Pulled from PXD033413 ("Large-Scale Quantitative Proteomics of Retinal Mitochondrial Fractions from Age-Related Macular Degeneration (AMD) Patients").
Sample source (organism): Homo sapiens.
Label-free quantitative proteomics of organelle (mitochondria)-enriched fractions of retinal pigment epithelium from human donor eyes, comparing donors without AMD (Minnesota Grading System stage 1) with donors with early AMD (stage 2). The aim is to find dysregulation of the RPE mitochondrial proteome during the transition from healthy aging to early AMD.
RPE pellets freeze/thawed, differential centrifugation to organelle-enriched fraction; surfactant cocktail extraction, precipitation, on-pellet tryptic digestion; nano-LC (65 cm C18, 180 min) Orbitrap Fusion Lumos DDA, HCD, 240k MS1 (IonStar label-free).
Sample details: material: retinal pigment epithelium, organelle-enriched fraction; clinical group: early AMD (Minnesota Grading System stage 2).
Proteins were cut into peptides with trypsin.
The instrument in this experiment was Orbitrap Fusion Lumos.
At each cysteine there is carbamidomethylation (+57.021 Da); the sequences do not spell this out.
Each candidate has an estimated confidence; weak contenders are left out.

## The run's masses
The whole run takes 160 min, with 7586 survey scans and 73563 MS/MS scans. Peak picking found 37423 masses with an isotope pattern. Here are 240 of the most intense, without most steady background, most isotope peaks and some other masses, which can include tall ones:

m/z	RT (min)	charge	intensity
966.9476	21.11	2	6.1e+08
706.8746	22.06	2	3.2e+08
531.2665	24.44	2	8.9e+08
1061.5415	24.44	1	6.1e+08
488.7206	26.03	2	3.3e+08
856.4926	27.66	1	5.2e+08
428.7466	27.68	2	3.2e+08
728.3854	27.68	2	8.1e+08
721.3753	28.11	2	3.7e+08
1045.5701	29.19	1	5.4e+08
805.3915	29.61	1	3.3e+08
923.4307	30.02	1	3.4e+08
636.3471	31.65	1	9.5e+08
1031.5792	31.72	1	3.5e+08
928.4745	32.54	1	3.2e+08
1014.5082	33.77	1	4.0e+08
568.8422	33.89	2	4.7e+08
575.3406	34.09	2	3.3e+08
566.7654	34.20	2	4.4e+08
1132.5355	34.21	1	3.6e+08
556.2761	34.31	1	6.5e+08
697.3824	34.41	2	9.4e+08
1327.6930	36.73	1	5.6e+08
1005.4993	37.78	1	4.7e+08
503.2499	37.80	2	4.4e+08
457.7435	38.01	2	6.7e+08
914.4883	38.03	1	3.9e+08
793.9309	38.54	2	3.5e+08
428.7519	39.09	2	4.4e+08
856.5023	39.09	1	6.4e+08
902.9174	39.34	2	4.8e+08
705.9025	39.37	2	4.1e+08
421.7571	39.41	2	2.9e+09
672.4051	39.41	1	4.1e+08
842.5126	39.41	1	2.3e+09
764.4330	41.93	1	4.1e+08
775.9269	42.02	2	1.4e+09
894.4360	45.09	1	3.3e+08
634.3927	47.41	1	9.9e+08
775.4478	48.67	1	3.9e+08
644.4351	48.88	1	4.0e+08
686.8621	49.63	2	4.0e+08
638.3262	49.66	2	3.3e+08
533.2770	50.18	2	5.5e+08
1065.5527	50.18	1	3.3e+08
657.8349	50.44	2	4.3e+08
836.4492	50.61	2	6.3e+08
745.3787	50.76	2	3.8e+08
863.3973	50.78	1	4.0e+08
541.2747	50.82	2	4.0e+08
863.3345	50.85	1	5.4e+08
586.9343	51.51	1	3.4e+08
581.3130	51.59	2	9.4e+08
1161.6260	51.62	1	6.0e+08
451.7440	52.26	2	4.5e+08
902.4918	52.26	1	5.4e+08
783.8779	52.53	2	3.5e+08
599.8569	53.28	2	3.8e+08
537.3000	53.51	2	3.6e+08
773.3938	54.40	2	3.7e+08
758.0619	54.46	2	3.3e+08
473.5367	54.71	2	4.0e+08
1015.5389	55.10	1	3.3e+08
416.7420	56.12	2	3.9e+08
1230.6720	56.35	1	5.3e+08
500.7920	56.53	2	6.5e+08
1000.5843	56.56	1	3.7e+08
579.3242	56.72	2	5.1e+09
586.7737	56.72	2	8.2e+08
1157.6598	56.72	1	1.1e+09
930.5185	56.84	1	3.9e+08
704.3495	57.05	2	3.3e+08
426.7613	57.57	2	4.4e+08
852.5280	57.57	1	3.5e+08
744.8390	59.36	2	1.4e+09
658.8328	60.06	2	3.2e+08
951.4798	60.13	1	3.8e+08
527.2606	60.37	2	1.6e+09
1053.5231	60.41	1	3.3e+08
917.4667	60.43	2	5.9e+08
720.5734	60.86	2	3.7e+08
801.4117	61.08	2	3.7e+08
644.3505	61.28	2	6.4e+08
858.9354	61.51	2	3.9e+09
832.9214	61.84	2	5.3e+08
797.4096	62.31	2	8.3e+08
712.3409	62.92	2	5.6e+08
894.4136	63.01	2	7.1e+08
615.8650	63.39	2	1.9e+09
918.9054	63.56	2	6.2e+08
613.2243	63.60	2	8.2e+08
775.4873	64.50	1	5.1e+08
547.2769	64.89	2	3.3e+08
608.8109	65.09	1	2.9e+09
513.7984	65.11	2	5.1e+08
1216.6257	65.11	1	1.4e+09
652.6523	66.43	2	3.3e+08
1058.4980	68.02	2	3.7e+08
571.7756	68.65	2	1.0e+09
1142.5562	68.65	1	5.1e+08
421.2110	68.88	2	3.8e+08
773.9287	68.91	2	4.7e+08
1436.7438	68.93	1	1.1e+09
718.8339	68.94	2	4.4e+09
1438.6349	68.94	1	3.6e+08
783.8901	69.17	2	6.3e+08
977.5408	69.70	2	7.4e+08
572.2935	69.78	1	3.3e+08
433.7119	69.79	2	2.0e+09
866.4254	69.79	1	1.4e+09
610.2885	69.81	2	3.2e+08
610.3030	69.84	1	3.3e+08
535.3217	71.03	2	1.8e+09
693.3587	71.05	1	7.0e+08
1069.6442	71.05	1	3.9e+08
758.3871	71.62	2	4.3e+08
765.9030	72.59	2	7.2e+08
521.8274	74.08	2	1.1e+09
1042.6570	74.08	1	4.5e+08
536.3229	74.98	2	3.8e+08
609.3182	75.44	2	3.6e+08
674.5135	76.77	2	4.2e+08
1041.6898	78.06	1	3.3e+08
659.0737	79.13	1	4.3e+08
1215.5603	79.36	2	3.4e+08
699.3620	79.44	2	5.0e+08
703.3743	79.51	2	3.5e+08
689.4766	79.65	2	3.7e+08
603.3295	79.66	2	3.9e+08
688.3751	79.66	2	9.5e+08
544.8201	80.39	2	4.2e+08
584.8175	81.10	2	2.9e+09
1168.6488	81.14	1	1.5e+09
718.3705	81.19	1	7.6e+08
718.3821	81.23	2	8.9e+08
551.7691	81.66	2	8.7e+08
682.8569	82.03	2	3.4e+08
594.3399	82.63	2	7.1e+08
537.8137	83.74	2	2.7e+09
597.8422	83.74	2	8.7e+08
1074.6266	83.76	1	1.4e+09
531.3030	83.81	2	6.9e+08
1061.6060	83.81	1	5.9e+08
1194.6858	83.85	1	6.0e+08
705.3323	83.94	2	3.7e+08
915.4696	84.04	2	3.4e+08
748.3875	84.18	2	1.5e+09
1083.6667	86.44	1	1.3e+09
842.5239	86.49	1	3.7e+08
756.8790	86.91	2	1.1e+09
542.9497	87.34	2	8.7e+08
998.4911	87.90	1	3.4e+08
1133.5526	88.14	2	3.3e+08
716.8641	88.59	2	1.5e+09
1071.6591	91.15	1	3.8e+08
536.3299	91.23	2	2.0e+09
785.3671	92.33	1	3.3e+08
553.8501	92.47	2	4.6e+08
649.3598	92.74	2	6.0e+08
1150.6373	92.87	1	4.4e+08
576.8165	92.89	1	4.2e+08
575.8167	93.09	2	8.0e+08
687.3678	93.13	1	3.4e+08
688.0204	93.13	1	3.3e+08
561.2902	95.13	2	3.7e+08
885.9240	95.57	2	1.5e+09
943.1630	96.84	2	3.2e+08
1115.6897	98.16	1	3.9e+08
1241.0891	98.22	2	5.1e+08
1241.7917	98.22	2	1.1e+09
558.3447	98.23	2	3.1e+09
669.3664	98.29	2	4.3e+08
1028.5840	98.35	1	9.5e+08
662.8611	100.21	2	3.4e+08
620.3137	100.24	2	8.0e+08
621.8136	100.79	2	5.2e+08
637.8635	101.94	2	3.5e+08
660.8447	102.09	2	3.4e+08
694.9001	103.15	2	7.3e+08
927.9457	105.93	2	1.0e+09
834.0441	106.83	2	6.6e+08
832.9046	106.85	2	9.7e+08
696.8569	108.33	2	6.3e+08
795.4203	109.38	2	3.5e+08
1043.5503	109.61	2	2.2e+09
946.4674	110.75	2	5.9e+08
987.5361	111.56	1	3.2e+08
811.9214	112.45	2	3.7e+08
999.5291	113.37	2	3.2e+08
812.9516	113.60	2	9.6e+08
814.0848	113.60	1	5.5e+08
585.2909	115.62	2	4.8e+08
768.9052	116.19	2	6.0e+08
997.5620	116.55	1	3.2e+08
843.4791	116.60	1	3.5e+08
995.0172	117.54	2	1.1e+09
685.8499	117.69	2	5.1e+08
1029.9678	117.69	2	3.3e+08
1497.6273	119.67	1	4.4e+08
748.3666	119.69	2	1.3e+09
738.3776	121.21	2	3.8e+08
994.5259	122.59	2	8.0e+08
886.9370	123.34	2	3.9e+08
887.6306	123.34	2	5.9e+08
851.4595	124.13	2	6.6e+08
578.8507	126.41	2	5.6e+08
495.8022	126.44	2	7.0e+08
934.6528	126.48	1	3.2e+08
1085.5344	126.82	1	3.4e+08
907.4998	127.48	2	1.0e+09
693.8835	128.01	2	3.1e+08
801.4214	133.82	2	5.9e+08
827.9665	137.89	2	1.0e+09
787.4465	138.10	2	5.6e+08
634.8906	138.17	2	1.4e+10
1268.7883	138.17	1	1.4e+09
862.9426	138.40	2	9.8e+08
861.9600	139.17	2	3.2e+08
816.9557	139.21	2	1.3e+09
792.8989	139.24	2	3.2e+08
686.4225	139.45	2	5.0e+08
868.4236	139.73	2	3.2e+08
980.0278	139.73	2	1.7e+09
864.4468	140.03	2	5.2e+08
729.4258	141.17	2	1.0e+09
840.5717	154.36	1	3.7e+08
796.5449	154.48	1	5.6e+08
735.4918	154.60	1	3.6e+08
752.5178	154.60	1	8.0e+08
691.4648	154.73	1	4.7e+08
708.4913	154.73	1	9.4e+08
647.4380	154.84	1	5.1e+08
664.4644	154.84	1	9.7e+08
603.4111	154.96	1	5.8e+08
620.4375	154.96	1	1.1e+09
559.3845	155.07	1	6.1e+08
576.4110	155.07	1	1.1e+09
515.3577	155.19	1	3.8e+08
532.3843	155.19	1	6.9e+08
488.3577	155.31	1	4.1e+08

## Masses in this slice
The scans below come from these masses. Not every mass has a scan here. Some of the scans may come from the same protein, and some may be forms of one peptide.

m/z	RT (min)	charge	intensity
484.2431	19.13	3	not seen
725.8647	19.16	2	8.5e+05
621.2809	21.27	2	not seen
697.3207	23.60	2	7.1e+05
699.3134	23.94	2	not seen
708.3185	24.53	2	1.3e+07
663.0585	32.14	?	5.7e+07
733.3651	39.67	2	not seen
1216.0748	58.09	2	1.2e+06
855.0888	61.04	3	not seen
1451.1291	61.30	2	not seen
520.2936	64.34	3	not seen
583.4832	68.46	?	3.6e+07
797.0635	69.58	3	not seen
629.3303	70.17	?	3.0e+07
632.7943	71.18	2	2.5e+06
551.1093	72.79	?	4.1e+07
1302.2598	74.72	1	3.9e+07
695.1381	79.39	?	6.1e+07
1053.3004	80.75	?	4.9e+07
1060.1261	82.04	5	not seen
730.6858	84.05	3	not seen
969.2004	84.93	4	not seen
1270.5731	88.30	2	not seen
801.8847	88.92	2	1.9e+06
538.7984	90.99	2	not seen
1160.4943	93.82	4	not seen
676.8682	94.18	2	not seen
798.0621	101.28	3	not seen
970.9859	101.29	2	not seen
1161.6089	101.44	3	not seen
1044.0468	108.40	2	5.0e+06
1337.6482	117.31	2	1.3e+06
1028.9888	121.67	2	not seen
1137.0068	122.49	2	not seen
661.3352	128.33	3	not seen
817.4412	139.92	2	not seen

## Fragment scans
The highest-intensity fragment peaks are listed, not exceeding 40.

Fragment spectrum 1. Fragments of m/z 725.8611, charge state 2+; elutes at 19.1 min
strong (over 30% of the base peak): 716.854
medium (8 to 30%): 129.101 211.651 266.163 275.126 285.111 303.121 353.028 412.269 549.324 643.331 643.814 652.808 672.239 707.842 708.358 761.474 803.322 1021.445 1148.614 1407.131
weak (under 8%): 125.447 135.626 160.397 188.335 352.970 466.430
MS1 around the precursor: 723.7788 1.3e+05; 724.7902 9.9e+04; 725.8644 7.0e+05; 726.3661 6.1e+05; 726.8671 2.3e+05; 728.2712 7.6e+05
Interpreted peaks: 412.27 is y3; 549.32 is y4; 761.47 is y6; 1148.61 is y9; 643.33 is y10^2+; 303.12 is b2; 803.32 is b6; 652.81 is b10^2+; 129.10 is y1-H2O; 285.11 is b2-H2O; 672.24 is b5-H2O; 1021.45 is b8-H2O; 643.81 is b10-H2O^2+; 275.13 is a2; 716.85 is precursor-H2O^2+; 266.16 is HK internal
Peptide call: (fo)-HHEEEIVHHKK
Match confidence: very likely, 85%
Alternatives: none in contention
Protein: ATPase inhibitor, mitochondrial (ATP5IF1, Q9UII2)

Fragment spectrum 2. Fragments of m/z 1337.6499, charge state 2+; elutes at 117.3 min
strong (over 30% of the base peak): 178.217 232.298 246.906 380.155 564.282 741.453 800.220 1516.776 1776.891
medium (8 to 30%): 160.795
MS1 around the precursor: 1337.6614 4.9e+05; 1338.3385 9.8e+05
Interpreted peaks: 741.45 is y7; 1516.78 is y15; 1776.89 is y17; 380.16 is b4; 564.28 is b6
Peptide call: (pyro)-QNPGLAYGNPYSGIQESSSPSPLSIK
Match confidence: toss-up, 60%
Alternatives: none in contention
Protein: Calcium-binding and coiled-coil domain-containing protein 2 (CALCOCO2, Q13137), if the peptide is right

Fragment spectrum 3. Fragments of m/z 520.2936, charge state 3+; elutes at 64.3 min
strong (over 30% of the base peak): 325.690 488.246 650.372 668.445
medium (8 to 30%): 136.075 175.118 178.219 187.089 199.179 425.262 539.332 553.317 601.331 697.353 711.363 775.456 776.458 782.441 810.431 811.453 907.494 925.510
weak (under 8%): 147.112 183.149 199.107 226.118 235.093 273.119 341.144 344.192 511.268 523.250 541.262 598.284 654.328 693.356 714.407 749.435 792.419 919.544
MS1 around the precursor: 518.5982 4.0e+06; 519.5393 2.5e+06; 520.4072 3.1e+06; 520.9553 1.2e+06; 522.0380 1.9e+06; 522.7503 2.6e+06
Interpreted peaks: 175.12 is y1; 425.26 is y3; 553.32 is y4; 650.37 is y5; 325.69 is y5^2+; 749.44 is y6; 919.54 is y8; 541.26 is b6; 697.35 is b8; 810.43 is b9; 523.25 is b6-H2O; 792.42 is b9-H2O; 782.44 is a9; 226.12 is PQ internal; 341.14 is PDGA internal
Peptide call: VPDGATVGLVPQLHR
Match confidence: near certain, 99%
Alternatives: none in contention
Protein: Plexin-B3 (PLXNB3, Q9ULL4)

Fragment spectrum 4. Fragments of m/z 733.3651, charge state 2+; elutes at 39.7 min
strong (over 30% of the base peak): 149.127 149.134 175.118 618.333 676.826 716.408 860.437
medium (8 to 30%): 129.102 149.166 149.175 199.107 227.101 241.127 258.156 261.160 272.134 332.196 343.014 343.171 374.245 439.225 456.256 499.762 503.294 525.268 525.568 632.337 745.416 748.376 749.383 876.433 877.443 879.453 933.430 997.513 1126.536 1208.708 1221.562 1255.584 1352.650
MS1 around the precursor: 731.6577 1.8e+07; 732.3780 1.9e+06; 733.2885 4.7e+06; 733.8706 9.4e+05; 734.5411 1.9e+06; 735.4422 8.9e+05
Interpreted peaks: 175.12 is y1; 503.29 is y4; 632.34 is y5; 745.42 is y6; 860.44 is y7; 997.51 is y8; 1126.54 is y9; 1255.58 is y10; 1352.65 is y11; 676.83 is y11^2+
Peptide call: IPEEHDLESQIR
Match confidence: near certain, 99%
Alternatives: none in contention
Protein: Regulatory-associated protein of mTOR (RPTOR, Q8N122)

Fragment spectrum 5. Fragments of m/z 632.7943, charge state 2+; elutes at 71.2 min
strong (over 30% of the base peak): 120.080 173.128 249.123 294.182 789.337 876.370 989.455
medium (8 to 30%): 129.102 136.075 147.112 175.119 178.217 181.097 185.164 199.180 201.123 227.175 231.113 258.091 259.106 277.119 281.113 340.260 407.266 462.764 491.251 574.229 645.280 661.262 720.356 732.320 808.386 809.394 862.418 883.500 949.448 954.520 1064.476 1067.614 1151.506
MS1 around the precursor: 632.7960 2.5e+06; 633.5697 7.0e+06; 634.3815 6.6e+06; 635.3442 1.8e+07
Interpreted peaks: 281.11 is y2; 491.25 is y4; 862.42 is y7; 949.45 is y8; 1064.48 is y9; 1151.51 is y10; 201.12 is b2; 173.13 is a2; 120.08 is imm F; 136.08 is imm Y
Peptide call: LSDSYAHPLFD
Match confidence: near certain, 99%
Alternatives: none in contention
Protein: Rod outer segment membrane protein 1 (ROM1, Q03395)

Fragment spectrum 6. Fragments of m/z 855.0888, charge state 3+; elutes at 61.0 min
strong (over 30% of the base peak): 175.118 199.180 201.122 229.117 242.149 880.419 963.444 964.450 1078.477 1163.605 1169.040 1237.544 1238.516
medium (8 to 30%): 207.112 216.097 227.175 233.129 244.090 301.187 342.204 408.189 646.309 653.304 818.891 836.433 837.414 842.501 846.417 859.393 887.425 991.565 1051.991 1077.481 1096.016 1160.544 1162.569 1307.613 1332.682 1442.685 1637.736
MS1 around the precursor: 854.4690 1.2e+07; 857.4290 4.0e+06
Interpreted peaks: 175.12 is y1; 207.11 is y3^2+; 880.42 is y7; 818.89 is y14^2+; 887.43 is y15^2+; 1051.99 is y18^2+; 1169.04 is y20^2+; 227.18 is b2; 1442.69 is b13; 1160.54 is y20-NH3^2+; 199.18 is a2
Peptide call: LLFSSELHGHSFSQLCGHITHR
Match confidence: very likely, 90%
Alternatives: none in contention
Protein: MTOR-associated protein MEAK7 (MEAK7, Q6P9B6)

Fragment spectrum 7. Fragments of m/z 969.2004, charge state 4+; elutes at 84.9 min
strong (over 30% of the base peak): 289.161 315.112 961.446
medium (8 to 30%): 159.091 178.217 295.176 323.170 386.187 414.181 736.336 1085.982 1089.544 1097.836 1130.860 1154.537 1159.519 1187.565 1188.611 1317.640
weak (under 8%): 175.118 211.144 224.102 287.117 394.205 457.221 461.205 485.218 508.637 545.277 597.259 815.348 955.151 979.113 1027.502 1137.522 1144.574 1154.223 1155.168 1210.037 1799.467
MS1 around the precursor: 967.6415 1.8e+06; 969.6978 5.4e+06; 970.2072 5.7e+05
Interpreted peaks: 175.12 is y1; 289.16 is y2; 461.21 is y4; 736.34 is y6; 961.45 is y8; 1089.54 is y9; 545.28 is y9^2+; 1188.61 is y10; 1317.64 is y11; 315.11 is b3; 414.18 is b4; 485.22 is b5; 597.26 is b11^2+; 287.12 is a3; 386.19 is a4; 457.22 is a5; 159.09 is imm W
Peptide call: GPCVAVLEDHDKHVFGGFASCSWEVKPQFQGDNR
Match confidence: very likely, 90%
Alternatives: none in contention
Protein: MTOR-associated protein MEAK7 (MEAK7, Q6P9B6)

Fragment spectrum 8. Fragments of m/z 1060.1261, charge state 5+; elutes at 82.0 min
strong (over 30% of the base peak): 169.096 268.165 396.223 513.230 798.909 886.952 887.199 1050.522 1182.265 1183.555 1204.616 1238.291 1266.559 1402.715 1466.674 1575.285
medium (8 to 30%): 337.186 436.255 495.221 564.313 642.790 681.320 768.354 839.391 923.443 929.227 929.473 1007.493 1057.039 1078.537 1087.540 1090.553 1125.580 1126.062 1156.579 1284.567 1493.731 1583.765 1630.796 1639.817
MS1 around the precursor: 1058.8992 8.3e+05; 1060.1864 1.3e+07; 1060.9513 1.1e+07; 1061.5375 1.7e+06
Interpreted peaks: nothing assigned
Peptide call: none found

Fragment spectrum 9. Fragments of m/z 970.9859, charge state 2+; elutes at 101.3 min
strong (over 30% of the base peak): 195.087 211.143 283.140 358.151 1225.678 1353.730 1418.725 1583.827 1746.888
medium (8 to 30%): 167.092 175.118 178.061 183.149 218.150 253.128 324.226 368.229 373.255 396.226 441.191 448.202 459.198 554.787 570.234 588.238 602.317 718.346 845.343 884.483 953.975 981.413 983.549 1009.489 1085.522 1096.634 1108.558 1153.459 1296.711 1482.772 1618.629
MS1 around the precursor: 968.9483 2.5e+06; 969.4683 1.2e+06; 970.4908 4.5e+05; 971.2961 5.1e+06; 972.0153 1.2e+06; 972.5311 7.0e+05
Interpreted peaks: 175.12 is y1; 373.26 is y3; 884.48 is y8; 983.55 is y9; 1096.63 is y10; 1225.68 is y11; 1296.71 is y12; 1353.73 is y13; 1482.77 is y14; 1583.83 is y15; 1746.89 is y16; 195.09 is b2; 358.15 is b3; 459.20 is b4; 588.24 is b5; 845.34 is b8; 441.19 is b4-H2O; 570.23 is b5-H2O; 718.35 is b14-H2O^2+; 167.09 is a2
Peptide call: GHYTEGAELVD(-h2o)SVLDVVR
Match confidence: toss-up, 40%
Alternatives: GHYTEGAELVDSVLD(-h2o)VVR, long shot, 35%; GHYTEGAELVDS(-h2o)VLDVVR, long shot, 10%
The peaks do not settle the modification site.
Protein: Tubulin beta-4B chain (TUBB4B, P68371) (or a close relative)

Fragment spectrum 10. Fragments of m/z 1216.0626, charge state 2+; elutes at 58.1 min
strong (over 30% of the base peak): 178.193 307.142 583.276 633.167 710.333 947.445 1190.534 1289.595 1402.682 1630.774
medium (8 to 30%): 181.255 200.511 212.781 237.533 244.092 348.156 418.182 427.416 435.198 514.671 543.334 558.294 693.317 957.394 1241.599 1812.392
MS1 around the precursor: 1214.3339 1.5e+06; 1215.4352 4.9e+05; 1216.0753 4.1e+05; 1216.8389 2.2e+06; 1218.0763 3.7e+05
Interpreted peaks: 947.45 is y8; 1190.53 is y10; 1289.60 is y11; 1402.68 is y12; 244.09 is b2; 1241.60 is b13
Peptide call: NETGGGEGVEVLVNEPYEKD(-h2o)GEK
Match confidence: long shot, 30%
Alternatives: none in contention
Protein: Phosphatidylinositol transfer protein alpha isoform (PITPNA, Q00169), if the peptide is right

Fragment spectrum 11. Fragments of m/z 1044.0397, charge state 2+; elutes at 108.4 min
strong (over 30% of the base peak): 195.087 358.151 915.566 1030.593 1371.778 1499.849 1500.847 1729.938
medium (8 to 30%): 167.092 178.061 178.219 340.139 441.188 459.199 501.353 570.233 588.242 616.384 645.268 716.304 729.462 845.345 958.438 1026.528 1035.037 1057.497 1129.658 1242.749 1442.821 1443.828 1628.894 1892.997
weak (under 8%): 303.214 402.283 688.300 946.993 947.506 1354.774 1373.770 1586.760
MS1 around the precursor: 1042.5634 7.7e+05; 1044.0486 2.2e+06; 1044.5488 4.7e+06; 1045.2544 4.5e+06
Interpreted peaks: 303.21 is y2; 402.28 is y3; 501.35 is y4; 616.38 is y5; 729.46 is y6; 915.57 is y8; 1030.59 is y9; 1129.66 is y10; 1242.75 is y11; 1371.78 is y12; 1442.82 is y13; 1499.85 is y14; 1628.89 is y15; 1729.94 is y16; 1893.00 is y17; 946.99 is y17^2+; 195.09 is b2; 358.15 is b3; 459.20 is b4; 588.24 is b5; 645.27 is b6; 716.30 is b7; 845.35 is b8; 958.44 is b9; 1057.50 is b10; 1586.76 is b15; 1354.77 is y12-NH3; 340.14 is b3-H2O; 441.19 is b4-H2O; 570.23 is b5-H2O; 167.09 is a2; 1035.04 is precursor-H2O^2+; 1443.83 is y13 M+1; 1500.85 is y14 M+1
Peptide call: GHYTEGAELVDSVLDVVRK
Match confidence: near certain, 99%
Alternatives: none in contention
Protein: Tubulin beta-4B chain (TUBB4B, P68371) (or a close relative)

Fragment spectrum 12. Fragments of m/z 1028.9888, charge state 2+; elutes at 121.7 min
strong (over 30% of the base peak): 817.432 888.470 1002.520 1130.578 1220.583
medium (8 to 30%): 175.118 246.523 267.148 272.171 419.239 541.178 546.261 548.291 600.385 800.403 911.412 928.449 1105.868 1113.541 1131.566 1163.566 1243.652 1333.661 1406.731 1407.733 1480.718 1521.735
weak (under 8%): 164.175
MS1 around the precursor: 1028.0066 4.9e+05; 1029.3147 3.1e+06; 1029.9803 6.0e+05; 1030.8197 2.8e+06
Interpreted peaks: 175.12 is y1; 272.17 is y2; 419.24 is y3; 817.43 is y7; 888.47 is y8; 1002.52 is y9; 1130.58 is y10; 1243.65 is y11; 1406.73 is y12; 1521.74 is y13; 800.40 is y7-NH3; 1113.54 is y10-NH3; 1407.73 is y12 M+1
Peptide call: GLDSYDYLQNAPPGFFPR
Match confidence: near certain, 99%
Alternatives: none in contention
Protein: MICOS complex subunit MIC26 (APOO, Q9BUR5)

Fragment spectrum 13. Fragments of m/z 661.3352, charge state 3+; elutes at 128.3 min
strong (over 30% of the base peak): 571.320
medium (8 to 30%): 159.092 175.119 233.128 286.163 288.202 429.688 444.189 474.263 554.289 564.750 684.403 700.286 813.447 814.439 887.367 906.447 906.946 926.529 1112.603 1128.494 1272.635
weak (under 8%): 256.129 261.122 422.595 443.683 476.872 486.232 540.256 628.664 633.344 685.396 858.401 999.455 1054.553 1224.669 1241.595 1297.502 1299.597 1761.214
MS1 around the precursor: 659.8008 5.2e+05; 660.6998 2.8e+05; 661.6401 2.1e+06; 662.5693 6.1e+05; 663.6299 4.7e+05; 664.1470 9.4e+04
Interpreted peaks: 175.12 is y1; 288.20 is y2; 474.26 is y4; 571.32 is y5; 286.16 is y5^2+; 684.40 is y6; 813.45 is y7; 926.53 is y8; 1112.60 is y9; 1272.64 is y10; 906.45 is y15^2+; 554.29 is y5-NH3; 256.13 is PAS internal; 540.26 is PASFH internal; 700.29 is PASFHC internal; 159.09 is imm W; 906.95 is y15^2+ M+1
Peptide call: GLPASFHCWLELPGELR
Match confidence: near certain, 99%
Alternatives: none in contention
Protein: Plexin-B3 (PLXNB3, Q9ULL4)

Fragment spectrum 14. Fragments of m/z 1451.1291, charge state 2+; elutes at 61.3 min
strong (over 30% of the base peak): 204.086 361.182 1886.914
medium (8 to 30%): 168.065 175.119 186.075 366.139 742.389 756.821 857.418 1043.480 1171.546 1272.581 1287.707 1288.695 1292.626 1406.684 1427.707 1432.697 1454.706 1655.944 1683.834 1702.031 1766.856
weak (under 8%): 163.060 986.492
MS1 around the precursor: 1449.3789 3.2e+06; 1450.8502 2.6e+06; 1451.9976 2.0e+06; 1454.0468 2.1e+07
Interpreted peaks: 175.12 is y1; 742.39 is y5; 857.42 is y6; 1043.48 is y8; 1171.55 is y9; 1272.58 is y10; 168.07 is oxonium HexNAc-2H2O; 186.08 is oxonium HexNAc-H2O; 204.09 is oxonium HexNAc; 366.14 is oxonium HexHexNAc; 1683.83 is Y0; 1886.91 is Y1
Peptide call: LAN(HexNAc2Hex5)LTQGEDQYYLR selected as M+1
Match confidence: very likely, 90%
Alternatives: none in contention
Protein: Clusterin (CLU, P10909)

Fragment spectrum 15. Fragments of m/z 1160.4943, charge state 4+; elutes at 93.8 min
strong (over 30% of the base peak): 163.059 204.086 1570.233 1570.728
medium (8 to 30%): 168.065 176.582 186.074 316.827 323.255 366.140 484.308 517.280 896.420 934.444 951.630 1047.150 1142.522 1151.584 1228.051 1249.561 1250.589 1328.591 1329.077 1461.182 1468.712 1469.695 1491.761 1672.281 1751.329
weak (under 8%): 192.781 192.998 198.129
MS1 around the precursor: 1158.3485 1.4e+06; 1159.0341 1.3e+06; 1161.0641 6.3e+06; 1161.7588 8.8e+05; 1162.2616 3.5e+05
Interpreted peaks: nothing assigned
Peptide call: unidentified

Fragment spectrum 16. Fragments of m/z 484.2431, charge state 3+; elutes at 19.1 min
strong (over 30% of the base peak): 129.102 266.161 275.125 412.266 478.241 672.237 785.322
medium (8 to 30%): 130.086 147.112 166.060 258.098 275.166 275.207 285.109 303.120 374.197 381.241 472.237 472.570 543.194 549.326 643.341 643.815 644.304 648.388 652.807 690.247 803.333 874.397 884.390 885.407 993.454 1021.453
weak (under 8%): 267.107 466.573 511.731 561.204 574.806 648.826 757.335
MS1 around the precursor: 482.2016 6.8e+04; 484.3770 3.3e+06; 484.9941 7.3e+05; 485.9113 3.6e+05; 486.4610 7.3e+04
Same neutral mass as scan 1, at another charge and at about the same time. Recurring here: scan 1's b2, b6, b10^2+, y3, y4 and y10^2+.
Interpreted peaks: 147.11 is y1; 275.21 is y2; 412.27 is y3; 549.33 is y4; 275.17 is y4^2+; 648.39 is y5; 381.24 is y6^2+; 574.81 is y9^2+; 643.34 is y10^2+; 166.06 is b1; 303.12 is b2; 561.20 is b4; 690.25 is b5; 803.33 is b6; 652.81 is b10^2+; 129.10 is y1-H2O; 130.09 is y1-NH3; 285.11 is b2-H2O; 543.19 is b4-H2O; 672.24 is b5-H2O; 785.32 is b6-H2O; 884.39 is b7-H2O; 1021.45 is b8-H2O; 644.30 is b10-NH3^2+; 275.13 is a2; 478.24 is precursor-H2O^3+; 266.16 is HK internal; 267.11 is HE internal
Peptide call: (fo)-HHEEEIVHHKK
Match confidence: very likely, 90%
Alternatives: none in contention
Protein: ATPase inhibitor, mitochondrial (ATP5IF1, Q9UII2)

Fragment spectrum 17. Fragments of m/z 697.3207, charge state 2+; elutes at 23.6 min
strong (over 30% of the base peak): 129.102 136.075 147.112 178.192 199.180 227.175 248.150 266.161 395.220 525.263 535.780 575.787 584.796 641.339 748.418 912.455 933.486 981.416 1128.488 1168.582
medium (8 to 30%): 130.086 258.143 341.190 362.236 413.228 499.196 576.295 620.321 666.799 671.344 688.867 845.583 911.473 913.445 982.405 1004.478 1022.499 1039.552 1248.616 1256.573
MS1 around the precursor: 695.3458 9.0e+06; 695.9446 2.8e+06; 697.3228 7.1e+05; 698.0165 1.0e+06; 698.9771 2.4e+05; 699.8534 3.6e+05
Interpreted peaks: 147.11 is y1; 525.26 is y4; 981.42 is y8; 1128.49 is y9; 1256.57 is y10; 266.16 is b2; 413.23 is b3; 129.10 is y1-H2O; 130.09 is y1-NH3; 258.14 is y2-NH3; 248.15 is b2-H2O; 395.22 is b3-H2O; 136.08 is imm Y
Peptide call: HKFPDEDSYQK
Match confidence: near certain, 99%
Alternatives: none in contention
Protein: Phosphofurin acidic cluster sorting protein 1 (PACS1, Q6VY07)
Likely also present: LLEQYKEESKK (2+), giving 227.18 is b2; 362.24 is y3; 620.32 is y5; 748.42 is y6; 1168.58 is y9

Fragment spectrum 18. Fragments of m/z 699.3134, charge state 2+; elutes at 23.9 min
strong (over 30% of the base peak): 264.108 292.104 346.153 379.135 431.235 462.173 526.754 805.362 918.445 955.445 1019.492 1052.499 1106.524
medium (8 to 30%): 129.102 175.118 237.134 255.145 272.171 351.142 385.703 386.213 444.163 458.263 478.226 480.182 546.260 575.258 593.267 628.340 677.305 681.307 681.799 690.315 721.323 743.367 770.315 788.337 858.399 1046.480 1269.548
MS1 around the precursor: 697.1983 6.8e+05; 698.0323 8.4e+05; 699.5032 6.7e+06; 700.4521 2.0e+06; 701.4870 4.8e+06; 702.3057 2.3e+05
Interpreted peaks: 175.12 is y1; 431.24 is y4; 546.26 is y5; 677.31 is y6; 805.36 is y7; 918.45 is y8; 1019.49 is y9; 1106.52 is y10; 292.10 is b3; 379.14 is b4; 480.18 is b5; 593.27 is b6; 721.32 is b7; 788.34 is y7-NH3; 462.17 is b5-H2O; 575.26 is b6-H2O; 264.11 is a3; 351.14 is a4; 690.32 is precursor-H2O^2+
Peptide call: D(-h2o)GHSTLQMDGAQR
Match confidence: very likely, 85%
Alternatives: none in contention
Protein: Inward rectifier potassium channel 13 (KCNJ13, O60928)

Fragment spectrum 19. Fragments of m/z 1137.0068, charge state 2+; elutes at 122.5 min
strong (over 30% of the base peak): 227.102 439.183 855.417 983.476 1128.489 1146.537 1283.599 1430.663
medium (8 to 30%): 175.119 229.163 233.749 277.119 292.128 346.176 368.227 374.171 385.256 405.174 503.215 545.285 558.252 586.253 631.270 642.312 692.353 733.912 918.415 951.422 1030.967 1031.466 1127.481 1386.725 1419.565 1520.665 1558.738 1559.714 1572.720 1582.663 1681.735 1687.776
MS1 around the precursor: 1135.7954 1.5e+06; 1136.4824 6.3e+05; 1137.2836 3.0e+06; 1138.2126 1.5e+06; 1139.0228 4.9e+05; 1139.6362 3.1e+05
Interpreted peaks: 175.12 is y1; 385.26 is y3; 545.29 is y4; 692.35 is y5; 855.42 is y6; 983.48 is y7; 1146.54 is y8; 1283.60 is y9; 642.31 is y9^2+; 1430.66 is y10; 1558.74 is y11; 1687.78 is y12; 1030.97 is y15^2+; 439.18 is b4; 586.25 is b5; 1127.48 is b9; 368.23 is y3-NH3; 292.13 is b3-H2O; 558.25 is a5; 1128.49 is precursor-NH3^2+; 227.10 is PE internal; 277.12 is EF internal; 374.17 is PEF internal; 405.17 is FEQ internal; 503.22 is PEFE internal; 631.27 is PEFEQ internal; 1031.47 is y15^2+ M+1
Peptide call: (pyro)-QTPEFEQFHYQYFCPLR
Match confidence: near certain, 99%
Alternatives: none in contention
Protein: FERM domain-containing protein 5 (FRMD5, Q7Z6J6)

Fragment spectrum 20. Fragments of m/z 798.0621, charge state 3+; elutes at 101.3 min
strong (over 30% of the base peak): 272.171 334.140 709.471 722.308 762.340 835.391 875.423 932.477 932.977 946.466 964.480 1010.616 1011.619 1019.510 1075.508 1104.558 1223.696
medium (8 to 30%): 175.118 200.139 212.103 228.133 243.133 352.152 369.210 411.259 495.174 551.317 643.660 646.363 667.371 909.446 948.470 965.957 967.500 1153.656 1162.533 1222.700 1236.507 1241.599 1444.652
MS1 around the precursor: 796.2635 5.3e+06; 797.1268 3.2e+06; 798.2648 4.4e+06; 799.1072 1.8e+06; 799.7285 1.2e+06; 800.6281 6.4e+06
Interpreted peaks: 175.12 is y1; 967.50 is y8; 1104.56 is y9; 1241.60 is y10; 964.48 is y16^2+; 352.15 is b3; 932.48 is y16-CH4SO^2+; 334.14 is b3-H2O; 932.98 is y16-CH4SO^2+ M+1
Peptide call: TSYLPSEIM(ox)LHHCFASLLTR
Match confidence: very likely, 90%
Alternatives: none in contention
Protein: Inward rectifier potassium channel 13 (KCNJ13, O60928)

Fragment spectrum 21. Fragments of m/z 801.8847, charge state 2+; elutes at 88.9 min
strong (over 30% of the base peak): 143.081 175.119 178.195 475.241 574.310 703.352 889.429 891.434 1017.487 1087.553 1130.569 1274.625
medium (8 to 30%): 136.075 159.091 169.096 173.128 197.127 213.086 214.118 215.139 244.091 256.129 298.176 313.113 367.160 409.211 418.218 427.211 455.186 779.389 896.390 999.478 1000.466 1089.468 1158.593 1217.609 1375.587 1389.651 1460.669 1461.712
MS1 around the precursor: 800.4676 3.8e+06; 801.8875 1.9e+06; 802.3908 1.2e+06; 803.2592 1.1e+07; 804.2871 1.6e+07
Interpreted peaks: 175.12 is y1; 418.22 is y3; 475.24 is y4; 574.31 is y5; 703.35 is y6; 889.43 is y7; 1017.49 is y8; 1130.57 is y9; 1217.61 is y10; 1274.63 is y11; 1389.65 is y12; 1460.67 is y13; 143.08 is b2; 214.12 is b3; 999.48 is y8-H2O; 1000.47 is y8-NH3; 455.19 is b6-H2O; 244.09 is ADG internal; 159.09 is imm W
Peptide call: AAADGSLQWEVGGWR
Match confidence: near certain, 99%
Alternatives: none in contention
Protein: RUS family member 1 (RUSF1, Q96GQ5)

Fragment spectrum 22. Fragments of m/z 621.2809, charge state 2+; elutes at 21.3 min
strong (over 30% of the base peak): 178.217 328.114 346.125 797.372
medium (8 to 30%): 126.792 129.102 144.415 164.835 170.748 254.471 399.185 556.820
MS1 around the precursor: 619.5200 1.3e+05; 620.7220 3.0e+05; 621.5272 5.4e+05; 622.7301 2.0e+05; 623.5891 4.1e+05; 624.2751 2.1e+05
Interpreted peaks: 797.37 is y7; 399.19 is y7^2+; 346.13 is b3; 129.10 is y1-H2O; 328.11 is b3-H2O
Peptide call: DTEVPGHCQAK
Match confidence: toss-up, 60%
Alternatives: none in contention
Protein: Rod outer segment membrane protein 1 (ROM1, Q03395), if the peptide is right

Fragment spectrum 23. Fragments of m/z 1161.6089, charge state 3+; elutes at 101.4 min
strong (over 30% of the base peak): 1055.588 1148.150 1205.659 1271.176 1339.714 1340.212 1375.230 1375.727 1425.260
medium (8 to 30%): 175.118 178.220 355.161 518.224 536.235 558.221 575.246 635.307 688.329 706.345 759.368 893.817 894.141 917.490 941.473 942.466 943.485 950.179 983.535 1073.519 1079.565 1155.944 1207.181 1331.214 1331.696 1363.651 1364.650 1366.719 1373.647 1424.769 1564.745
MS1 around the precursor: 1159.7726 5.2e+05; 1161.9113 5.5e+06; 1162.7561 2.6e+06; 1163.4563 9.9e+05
Interpreted peaks: 175.12 is y1; 1055.59 is y19^2+; 1148.15 is y21^2+; 1205.66 is y22^2+; 1271.18 is y23^2+; 1339.71 is y24^2+; 1375.23 is y25^2+; 1424.77 is y26^2+; 536.24 is b5; 635.31 is b6; 942.47 is b9; 1073.52 is b10; 1373.65 is b13; 1331.21 is y24-NH3^2+; 1366.72 is y25-NH3^2+; 518.22 is b5-H2O; 1155.94 is precursor-NH3^3+; 1340.21 is y24^2+ M+1; 1375.73 is y25^2+ M+1; 1425.26 is y26^2+ M+1
Peptide call: FTDTAVVAHMDGKPNLIFQVANTRPSPLTSVR
Match confidence: very likely, 90%
Alternatives: none in contention
Protein: Inward rectifier potassium channel 13 (KCNJ13, O60928)

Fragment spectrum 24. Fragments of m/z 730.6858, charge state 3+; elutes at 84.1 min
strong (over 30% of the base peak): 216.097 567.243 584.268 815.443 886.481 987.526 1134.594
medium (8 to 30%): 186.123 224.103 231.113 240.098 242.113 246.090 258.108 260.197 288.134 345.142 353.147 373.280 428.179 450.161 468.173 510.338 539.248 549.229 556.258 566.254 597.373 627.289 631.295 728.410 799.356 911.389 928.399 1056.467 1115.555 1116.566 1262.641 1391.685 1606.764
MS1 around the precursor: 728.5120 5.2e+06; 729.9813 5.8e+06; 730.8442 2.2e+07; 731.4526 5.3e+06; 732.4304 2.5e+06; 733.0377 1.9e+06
Interpreted peaks: 260.20 is y2; 373.28 is y3; 510.34 is y4; 597.37 is y5; 728.41 is y6; 815.44 is y7; 886.48 is y8; 987.53 is y9; 1134.59 is y10; 1262.64 is y11; 1391.69 is y12; 242.11 is b3; 584.27 is b6; 799.36 is b8; 928.40 is b9; 1056.47 is b10; 224.10 is b3-H2O; 353.15 is b4-H2O; 468.17 is b5-NH3; 566.25 is b6-H2O; 567.24 is b6-NH3; 216.10 is SQ internal; 240.10 is QE-H2O internal; 258.11 is QE internal; 345.14 is SQE internal; 428.18 is PSEN internal
Peptide call: GPSENVSQEQFTASMSHLLK
Match confidence: near certain, 99%
Alternatives: none in contention
Protein: MTOR-associated protein MEAK7 (MEAK7, Q6P9B6)

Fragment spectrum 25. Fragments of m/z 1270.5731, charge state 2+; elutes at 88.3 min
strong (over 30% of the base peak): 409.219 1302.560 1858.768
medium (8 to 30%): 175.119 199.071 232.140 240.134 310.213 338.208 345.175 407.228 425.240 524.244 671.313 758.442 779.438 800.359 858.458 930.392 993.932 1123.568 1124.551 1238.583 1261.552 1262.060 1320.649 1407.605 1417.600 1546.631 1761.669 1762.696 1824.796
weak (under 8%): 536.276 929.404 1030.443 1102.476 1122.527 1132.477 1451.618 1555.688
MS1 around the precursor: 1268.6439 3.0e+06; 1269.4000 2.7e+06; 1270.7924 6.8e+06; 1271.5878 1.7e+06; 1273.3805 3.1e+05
Interpreted peaks: 175.12 is y1; 409.22 is y3; 524.24 is y4; 671.31 is y5; 800.36 is y6; 929.40 is y7; 1030.44 is y8; 1302.56 is y11; 1417.60 is y12; 1546.63 is y13; 1858.77 is y16; 993.93 is y17^2+; 338.21 is b3; 425.24 is b4; 779.44 is b7; 1123.57 is b10; 1238.58 is b11; 407.23 is b4-H2O; 536.28 is b5-H2O; 310.21 is a3; 1261.55 is precursor-H2O^2+; 1262.06 is precursor-NH3^2+; 345.18 is SEK internal
Peptide call: (pyro)-QLISEKPSQEDGNTTEEFDSFR
Match confidence: near certain, 99%
Alternatives: none in contention
Protein: Guided entry of tail-anchored proteins factor CAMLG (CAMLG, P49069)

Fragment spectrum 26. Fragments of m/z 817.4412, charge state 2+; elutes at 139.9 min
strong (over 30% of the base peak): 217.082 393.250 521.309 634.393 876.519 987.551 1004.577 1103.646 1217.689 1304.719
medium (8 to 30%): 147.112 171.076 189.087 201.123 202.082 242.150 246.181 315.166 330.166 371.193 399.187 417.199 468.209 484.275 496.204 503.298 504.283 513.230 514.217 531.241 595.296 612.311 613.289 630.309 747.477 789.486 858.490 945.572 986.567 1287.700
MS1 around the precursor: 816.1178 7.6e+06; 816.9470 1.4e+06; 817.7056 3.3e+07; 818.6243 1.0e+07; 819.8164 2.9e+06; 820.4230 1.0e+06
Interpreted peaks: 147.11 is y1; 246.18 is y2; 393.25 is y3; 521.31 is y4; 634.39 is y5; 747.48 is y6; 876.52 is y7; 1004.58 is y8; 1103.65 is y9; 1217.69 is y10; 1304.72 is y11; 217.08 is b2; 330.17 is b3; 417.20 is b4; 531.24 is b5; 630.31 is b6; 503.30 is y4-H2O; 504.28 is y4-NH3; 986.57 is y8-H2O; 987.55 is y8-NH3; 1287.70 is y11-NH3; 399.19 is b4-H2O; 513.23 is b5-H2O; 514.22 is b5-NH3; 613.29 is b6-NH3; 189.09 is a2; 201.12 is LS internal; 202.08 is SN internal; 242.15 is LQ internal; 315.17 is LSN internal; 371.19 is QEL internal; 484.28 is QELL internal
Peptide call: TDLSNVQELLQFVK
Match confidence: near certain, 99%
Alternatives: none in contention
Protein: Protein O-glucosyltransferase 1 (POGLUT1, Q8NBL1)

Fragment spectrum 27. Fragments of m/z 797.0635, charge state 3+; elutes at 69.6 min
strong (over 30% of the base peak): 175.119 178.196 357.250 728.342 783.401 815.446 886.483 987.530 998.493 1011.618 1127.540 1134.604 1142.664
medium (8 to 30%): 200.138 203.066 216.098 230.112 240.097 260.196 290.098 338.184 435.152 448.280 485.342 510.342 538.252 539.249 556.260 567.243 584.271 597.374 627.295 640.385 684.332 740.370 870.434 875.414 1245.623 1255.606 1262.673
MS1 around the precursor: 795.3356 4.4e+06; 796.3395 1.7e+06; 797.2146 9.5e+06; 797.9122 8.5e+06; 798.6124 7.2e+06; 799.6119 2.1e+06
Relative to scan 24, the neutral mass is about 199.13 Da heavier. The peaks in common include that scan's y2, y4, y5, y7, y8, y9 and y10. Moved by the same mass: that scan's b6 to 783.40 (b8 here), b8 to 998.49 (b10 here), b9 to 1127.54 (b11 here), b10 to 1255.61 (b12 here).
Interpreted peaks: 260.20 is y2; 510.34 is y4; 597.37 is y5; 815.45 is y7; 886.48 is y8; 987.53 is y9; 1134.60 is y10; 1262.67 is y11; 200.14 is b2; 684.33 is b7; 783.40 is b8; 870.43 is b9; 998.49 is b10; 1127.54 is b11; 1255.61 is b12; 1245.62 is y11-NH3; 216.10 is SQ internal; 338.18 is SHL internal
Peptide call: AKGPSENVSQEQFTASMSHLLK
Match confidence: near certain, 99%
Alternatives: none in contention
Protein: MTOR-associated protein MEAK7 (MEAK7, Q6P9B6)
Likely also present: SDSYMGLDQIKPLK (2+), giving 203.07 is b2; 290.10 is b3; 357.25 is y3; 485.34 is y4; 1011.62 is y9; 1142.66 is y10

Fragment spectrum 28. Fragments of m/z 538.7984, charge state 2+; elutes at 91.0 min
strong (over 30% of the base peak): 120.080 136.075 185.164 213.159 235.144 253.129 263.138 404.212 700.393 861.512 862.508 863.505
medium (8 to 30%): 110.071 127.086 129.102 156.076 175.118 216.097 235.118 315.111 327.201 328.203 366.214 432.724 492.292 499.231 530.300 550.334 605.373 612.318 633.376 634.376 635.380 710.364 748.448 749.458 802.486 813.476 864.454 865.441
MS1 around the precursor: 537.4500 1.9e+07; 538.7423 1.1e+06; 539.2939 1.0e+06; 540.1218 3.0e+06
Interpreted peaks: 156.08 is y1; 253.13 is y2; 366.21 is y3; 550.33 is y5; 710.36 is y6; 404.21 is y7^2+; 432.72 is y8^2+; 213.16 is b2; 235.12 is y2-H2O; 185.16 is a2; 315.11 is GPC internal; 110.07 is imm H
Peptide call: VLGPCALLPH
Match confidence: near certain, 99%
Alternatives: none in contention
Protein: NADH dehydrogenase [ubiquinone] 1 alpha subcomplex assembly factor 3 (NDUFAF3, Q9BU61)

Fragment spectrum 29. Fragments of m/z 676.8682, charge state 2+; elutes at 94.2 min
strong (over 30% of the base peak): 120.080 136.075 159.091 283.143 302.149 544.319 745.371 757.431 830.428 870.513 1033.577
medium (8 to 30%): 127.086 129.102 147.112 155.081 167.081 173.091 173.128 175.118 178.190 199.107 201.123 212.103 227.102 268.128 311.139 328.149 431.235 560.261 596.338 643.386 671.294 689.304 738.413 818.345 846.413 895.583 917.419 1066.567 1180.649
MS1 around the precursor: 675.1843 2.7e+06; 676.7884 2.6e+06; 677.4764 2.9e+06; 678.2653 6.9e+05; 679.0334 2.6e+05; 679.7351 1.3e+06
Interpreted peaks: 175.12 is y1; 431.24 is y3; 544.32 is y4; 643.39 is y5; 757.43 is y6; 870.51 is y7; 1033.58 is y8; 1180.65 is y9; 173.09 is b2; 155.08 is b2-H2O; 302.15 is b3-H2O; 283.14 is FY-CO internal; 311.14 is FY internal; 120.08 is imm F; 136.08 is imm Y
Peptide call: ATFYLNVLQQR
Match confidence: near certain, 99%
Alternatives: none in contention
Protein: Coatomer subunit gamma-2 (COPG2, Q9UBF2)

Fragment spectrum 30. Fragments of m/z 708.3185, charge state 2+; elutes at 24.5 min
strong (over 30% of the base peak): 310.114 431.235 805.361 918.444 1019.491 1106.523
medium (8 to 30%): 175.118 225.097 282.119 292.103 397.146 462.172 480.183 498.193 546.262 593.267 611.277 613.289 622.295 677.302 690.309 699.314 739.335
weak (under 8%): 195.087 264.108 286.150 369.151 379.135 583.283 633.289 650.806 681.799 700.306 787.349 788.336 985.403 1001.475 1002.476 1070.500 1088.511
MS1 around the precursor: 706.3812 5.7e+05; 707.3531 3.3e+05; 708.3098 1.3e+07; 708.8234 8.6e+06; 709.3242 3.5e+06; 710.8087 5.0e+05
Against scan 18, this peptide measures about 18.01 Da heavier. The peaks in common include scan 18's y1, y4, y5, y6, y7, y8, y9 and y10. Moved by the same mass: scan 18's b3 to 310.11, b4 to 397.15, b5 to 498.19, b6 to 611.28, b7 to 739.34.
Interpreted peaks: 175.12 is y1; 431.24 is y4; 546.26 is y5; 677.30 is y6; 805.36 is y7; 918.44 is y8; 1019.49 is y9; 1106.52 is y10; 622.30 is y11^2+; 650.81 is y12^2+; 310.11 is b3; 397.15 is b4; 498.19 is b5; 611.28 is b6; 739.34 is b7; 985.40 is b9; 286.15 is y2-NH3; 787.35 is y7-H2O; 788.34 is y7-NH3; 1001.48 is y9-H2O; 1088.51 is y10-H2O; 613.29 is y11-H2O^2+; 292.10 is b3-H2O; 379.14 is b4-H2O; 480.18 is b5-H2O; 593.27 is b6-H2O; 282.12 is a3; 369.15 is a4; 583.28 is a6; 699.31 is precursor-H2O^2+; 195.09 is GH internal; 225.10 is HS internal; 1002.48 is y9-H2O M+1
Peptide call: DGHSTLQMDGAQR
Match confidence: near certain, 99%
Alternatives: none in contention
Protein: Inward rectifier potassium channel 13 (KCNJ13, O60928)

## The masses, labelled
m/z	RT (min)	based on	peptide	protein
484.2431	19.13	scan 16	(fo)-HHEEEIVHHKK	ATP5IF1
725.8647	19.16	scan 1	(fo)-HHEEEIVHHKK	ATP5IF1
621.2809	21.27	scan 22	DTEVPGHCQAK (uncertain)	ROM1, if the peptide is right
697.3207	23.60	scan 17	HKFPDEDSYQK	PACS1
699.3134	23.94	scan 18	D(-h2o)GHSTLQMDGAQR	KCNJ13
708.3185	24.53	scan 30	DGHSTLQMDGAQR	KCNJ13
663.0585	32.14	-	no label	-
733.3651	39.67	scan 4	IPEEHDLESQIR	RPTOR
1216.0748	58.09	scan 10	NETGGGEGVEVLVNEPYEKD(-h2o)GEK (only a guess)	PITPNA, if the peptide is right
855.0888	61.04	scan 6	LLFSSELHGHSFSQLCGHITHR	MEAK7
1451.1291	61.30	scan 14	LAN(HexNAc2Hex5)LTQGEDQYYLR selected as M+1	CLU
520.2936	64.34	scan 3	VPDGATVGLVPQLHR	PLXNB3
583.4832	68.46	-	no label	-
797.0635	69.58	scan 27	AKGPSENVSQEQFTASMSHLLK	MEAK7
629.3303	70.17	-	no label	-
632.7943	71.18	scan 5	LSDSYAHPLFD	ROM1
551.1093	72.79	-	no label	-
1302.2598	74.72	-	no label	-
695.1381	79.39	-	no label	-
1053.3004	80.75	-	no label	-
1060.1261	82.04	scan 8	no label	-
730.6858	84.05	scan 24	GPSENVSQEQFTASMSHLLK	MEAK7
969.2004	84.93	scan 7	GPCVAVLEDHDKHVFGGFASCSWEVKPQFQGDNR	MEAK7
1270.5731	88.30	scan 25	(pyro)-QLISEKPSQEDGNTTEEFDSFR	CAMLG
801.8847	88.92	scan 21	AAADGSLQWEVGGWR	RUSF1
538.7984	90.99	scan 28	VLGPCALLPH	NDUFAF3
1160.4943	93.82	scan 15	no label	-
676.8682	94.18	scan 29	ATFYLNVLQQR	COPG2
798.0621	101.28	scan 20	TSYLPSEIM(ox)LHHCFASLLTR	KCNJ13
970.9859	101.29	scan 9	GHYTEGAELVD(-h2o)SVLDVVR (site uncertain)	TUBB4B (or a close relative)
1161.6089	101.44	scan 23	FTDTAVVAHMDGKPNLIFQVANTRPSPLTSVR	KCNJ13
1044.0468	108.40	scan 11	GHYTEGAELVDSVLDVVRK	TUBB4B (or a close relative)
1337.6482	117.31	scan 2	(pyro)-QNPGLAYGNPYSGIQESSSPSPLSIK (uncertain)	CALCOCO2, if the peptide is right
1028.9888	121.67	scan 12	GLDSYDYLQNAPPGFFPR	APOO
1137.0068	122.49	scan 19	(pyro)-QTPEFEQFHYQYFCPLR	FRMD5
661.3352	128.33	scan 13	GLPASFHCWLELPGELR	PLXNB3
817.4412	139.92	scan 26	TDLSNVQELLQFVK	POGLUT1

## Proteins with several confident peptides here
- Scans 3 and 13: 2 peptides of Plexin-B3 (PLXNB3, Q9ULL4). These scans cover residues 713-729 and 1612-1626 of its 1909 residues.
- Scans 6, 7, 24 and 27: 4 peptides of MTOR-associated protein MEAK7 (MEAK7, Q6P9B6). These scans cover residues 79-100 and 268-323 of its 456 residues.
- Scans 9 and 11: 2 peptides of Tubulin beta-4B chain (TUBB4B, P68371). These scans cover residues 104-122 of its 445 residues. Each could also come from a close relative.
- Scans 18, 20, 23 and 30: 3 peptides of Inward rectifier potassium channel 13 (KCNJ13, O60928). These scans cover residues 24-36, 172-203 and 286-305 of its 360 residues.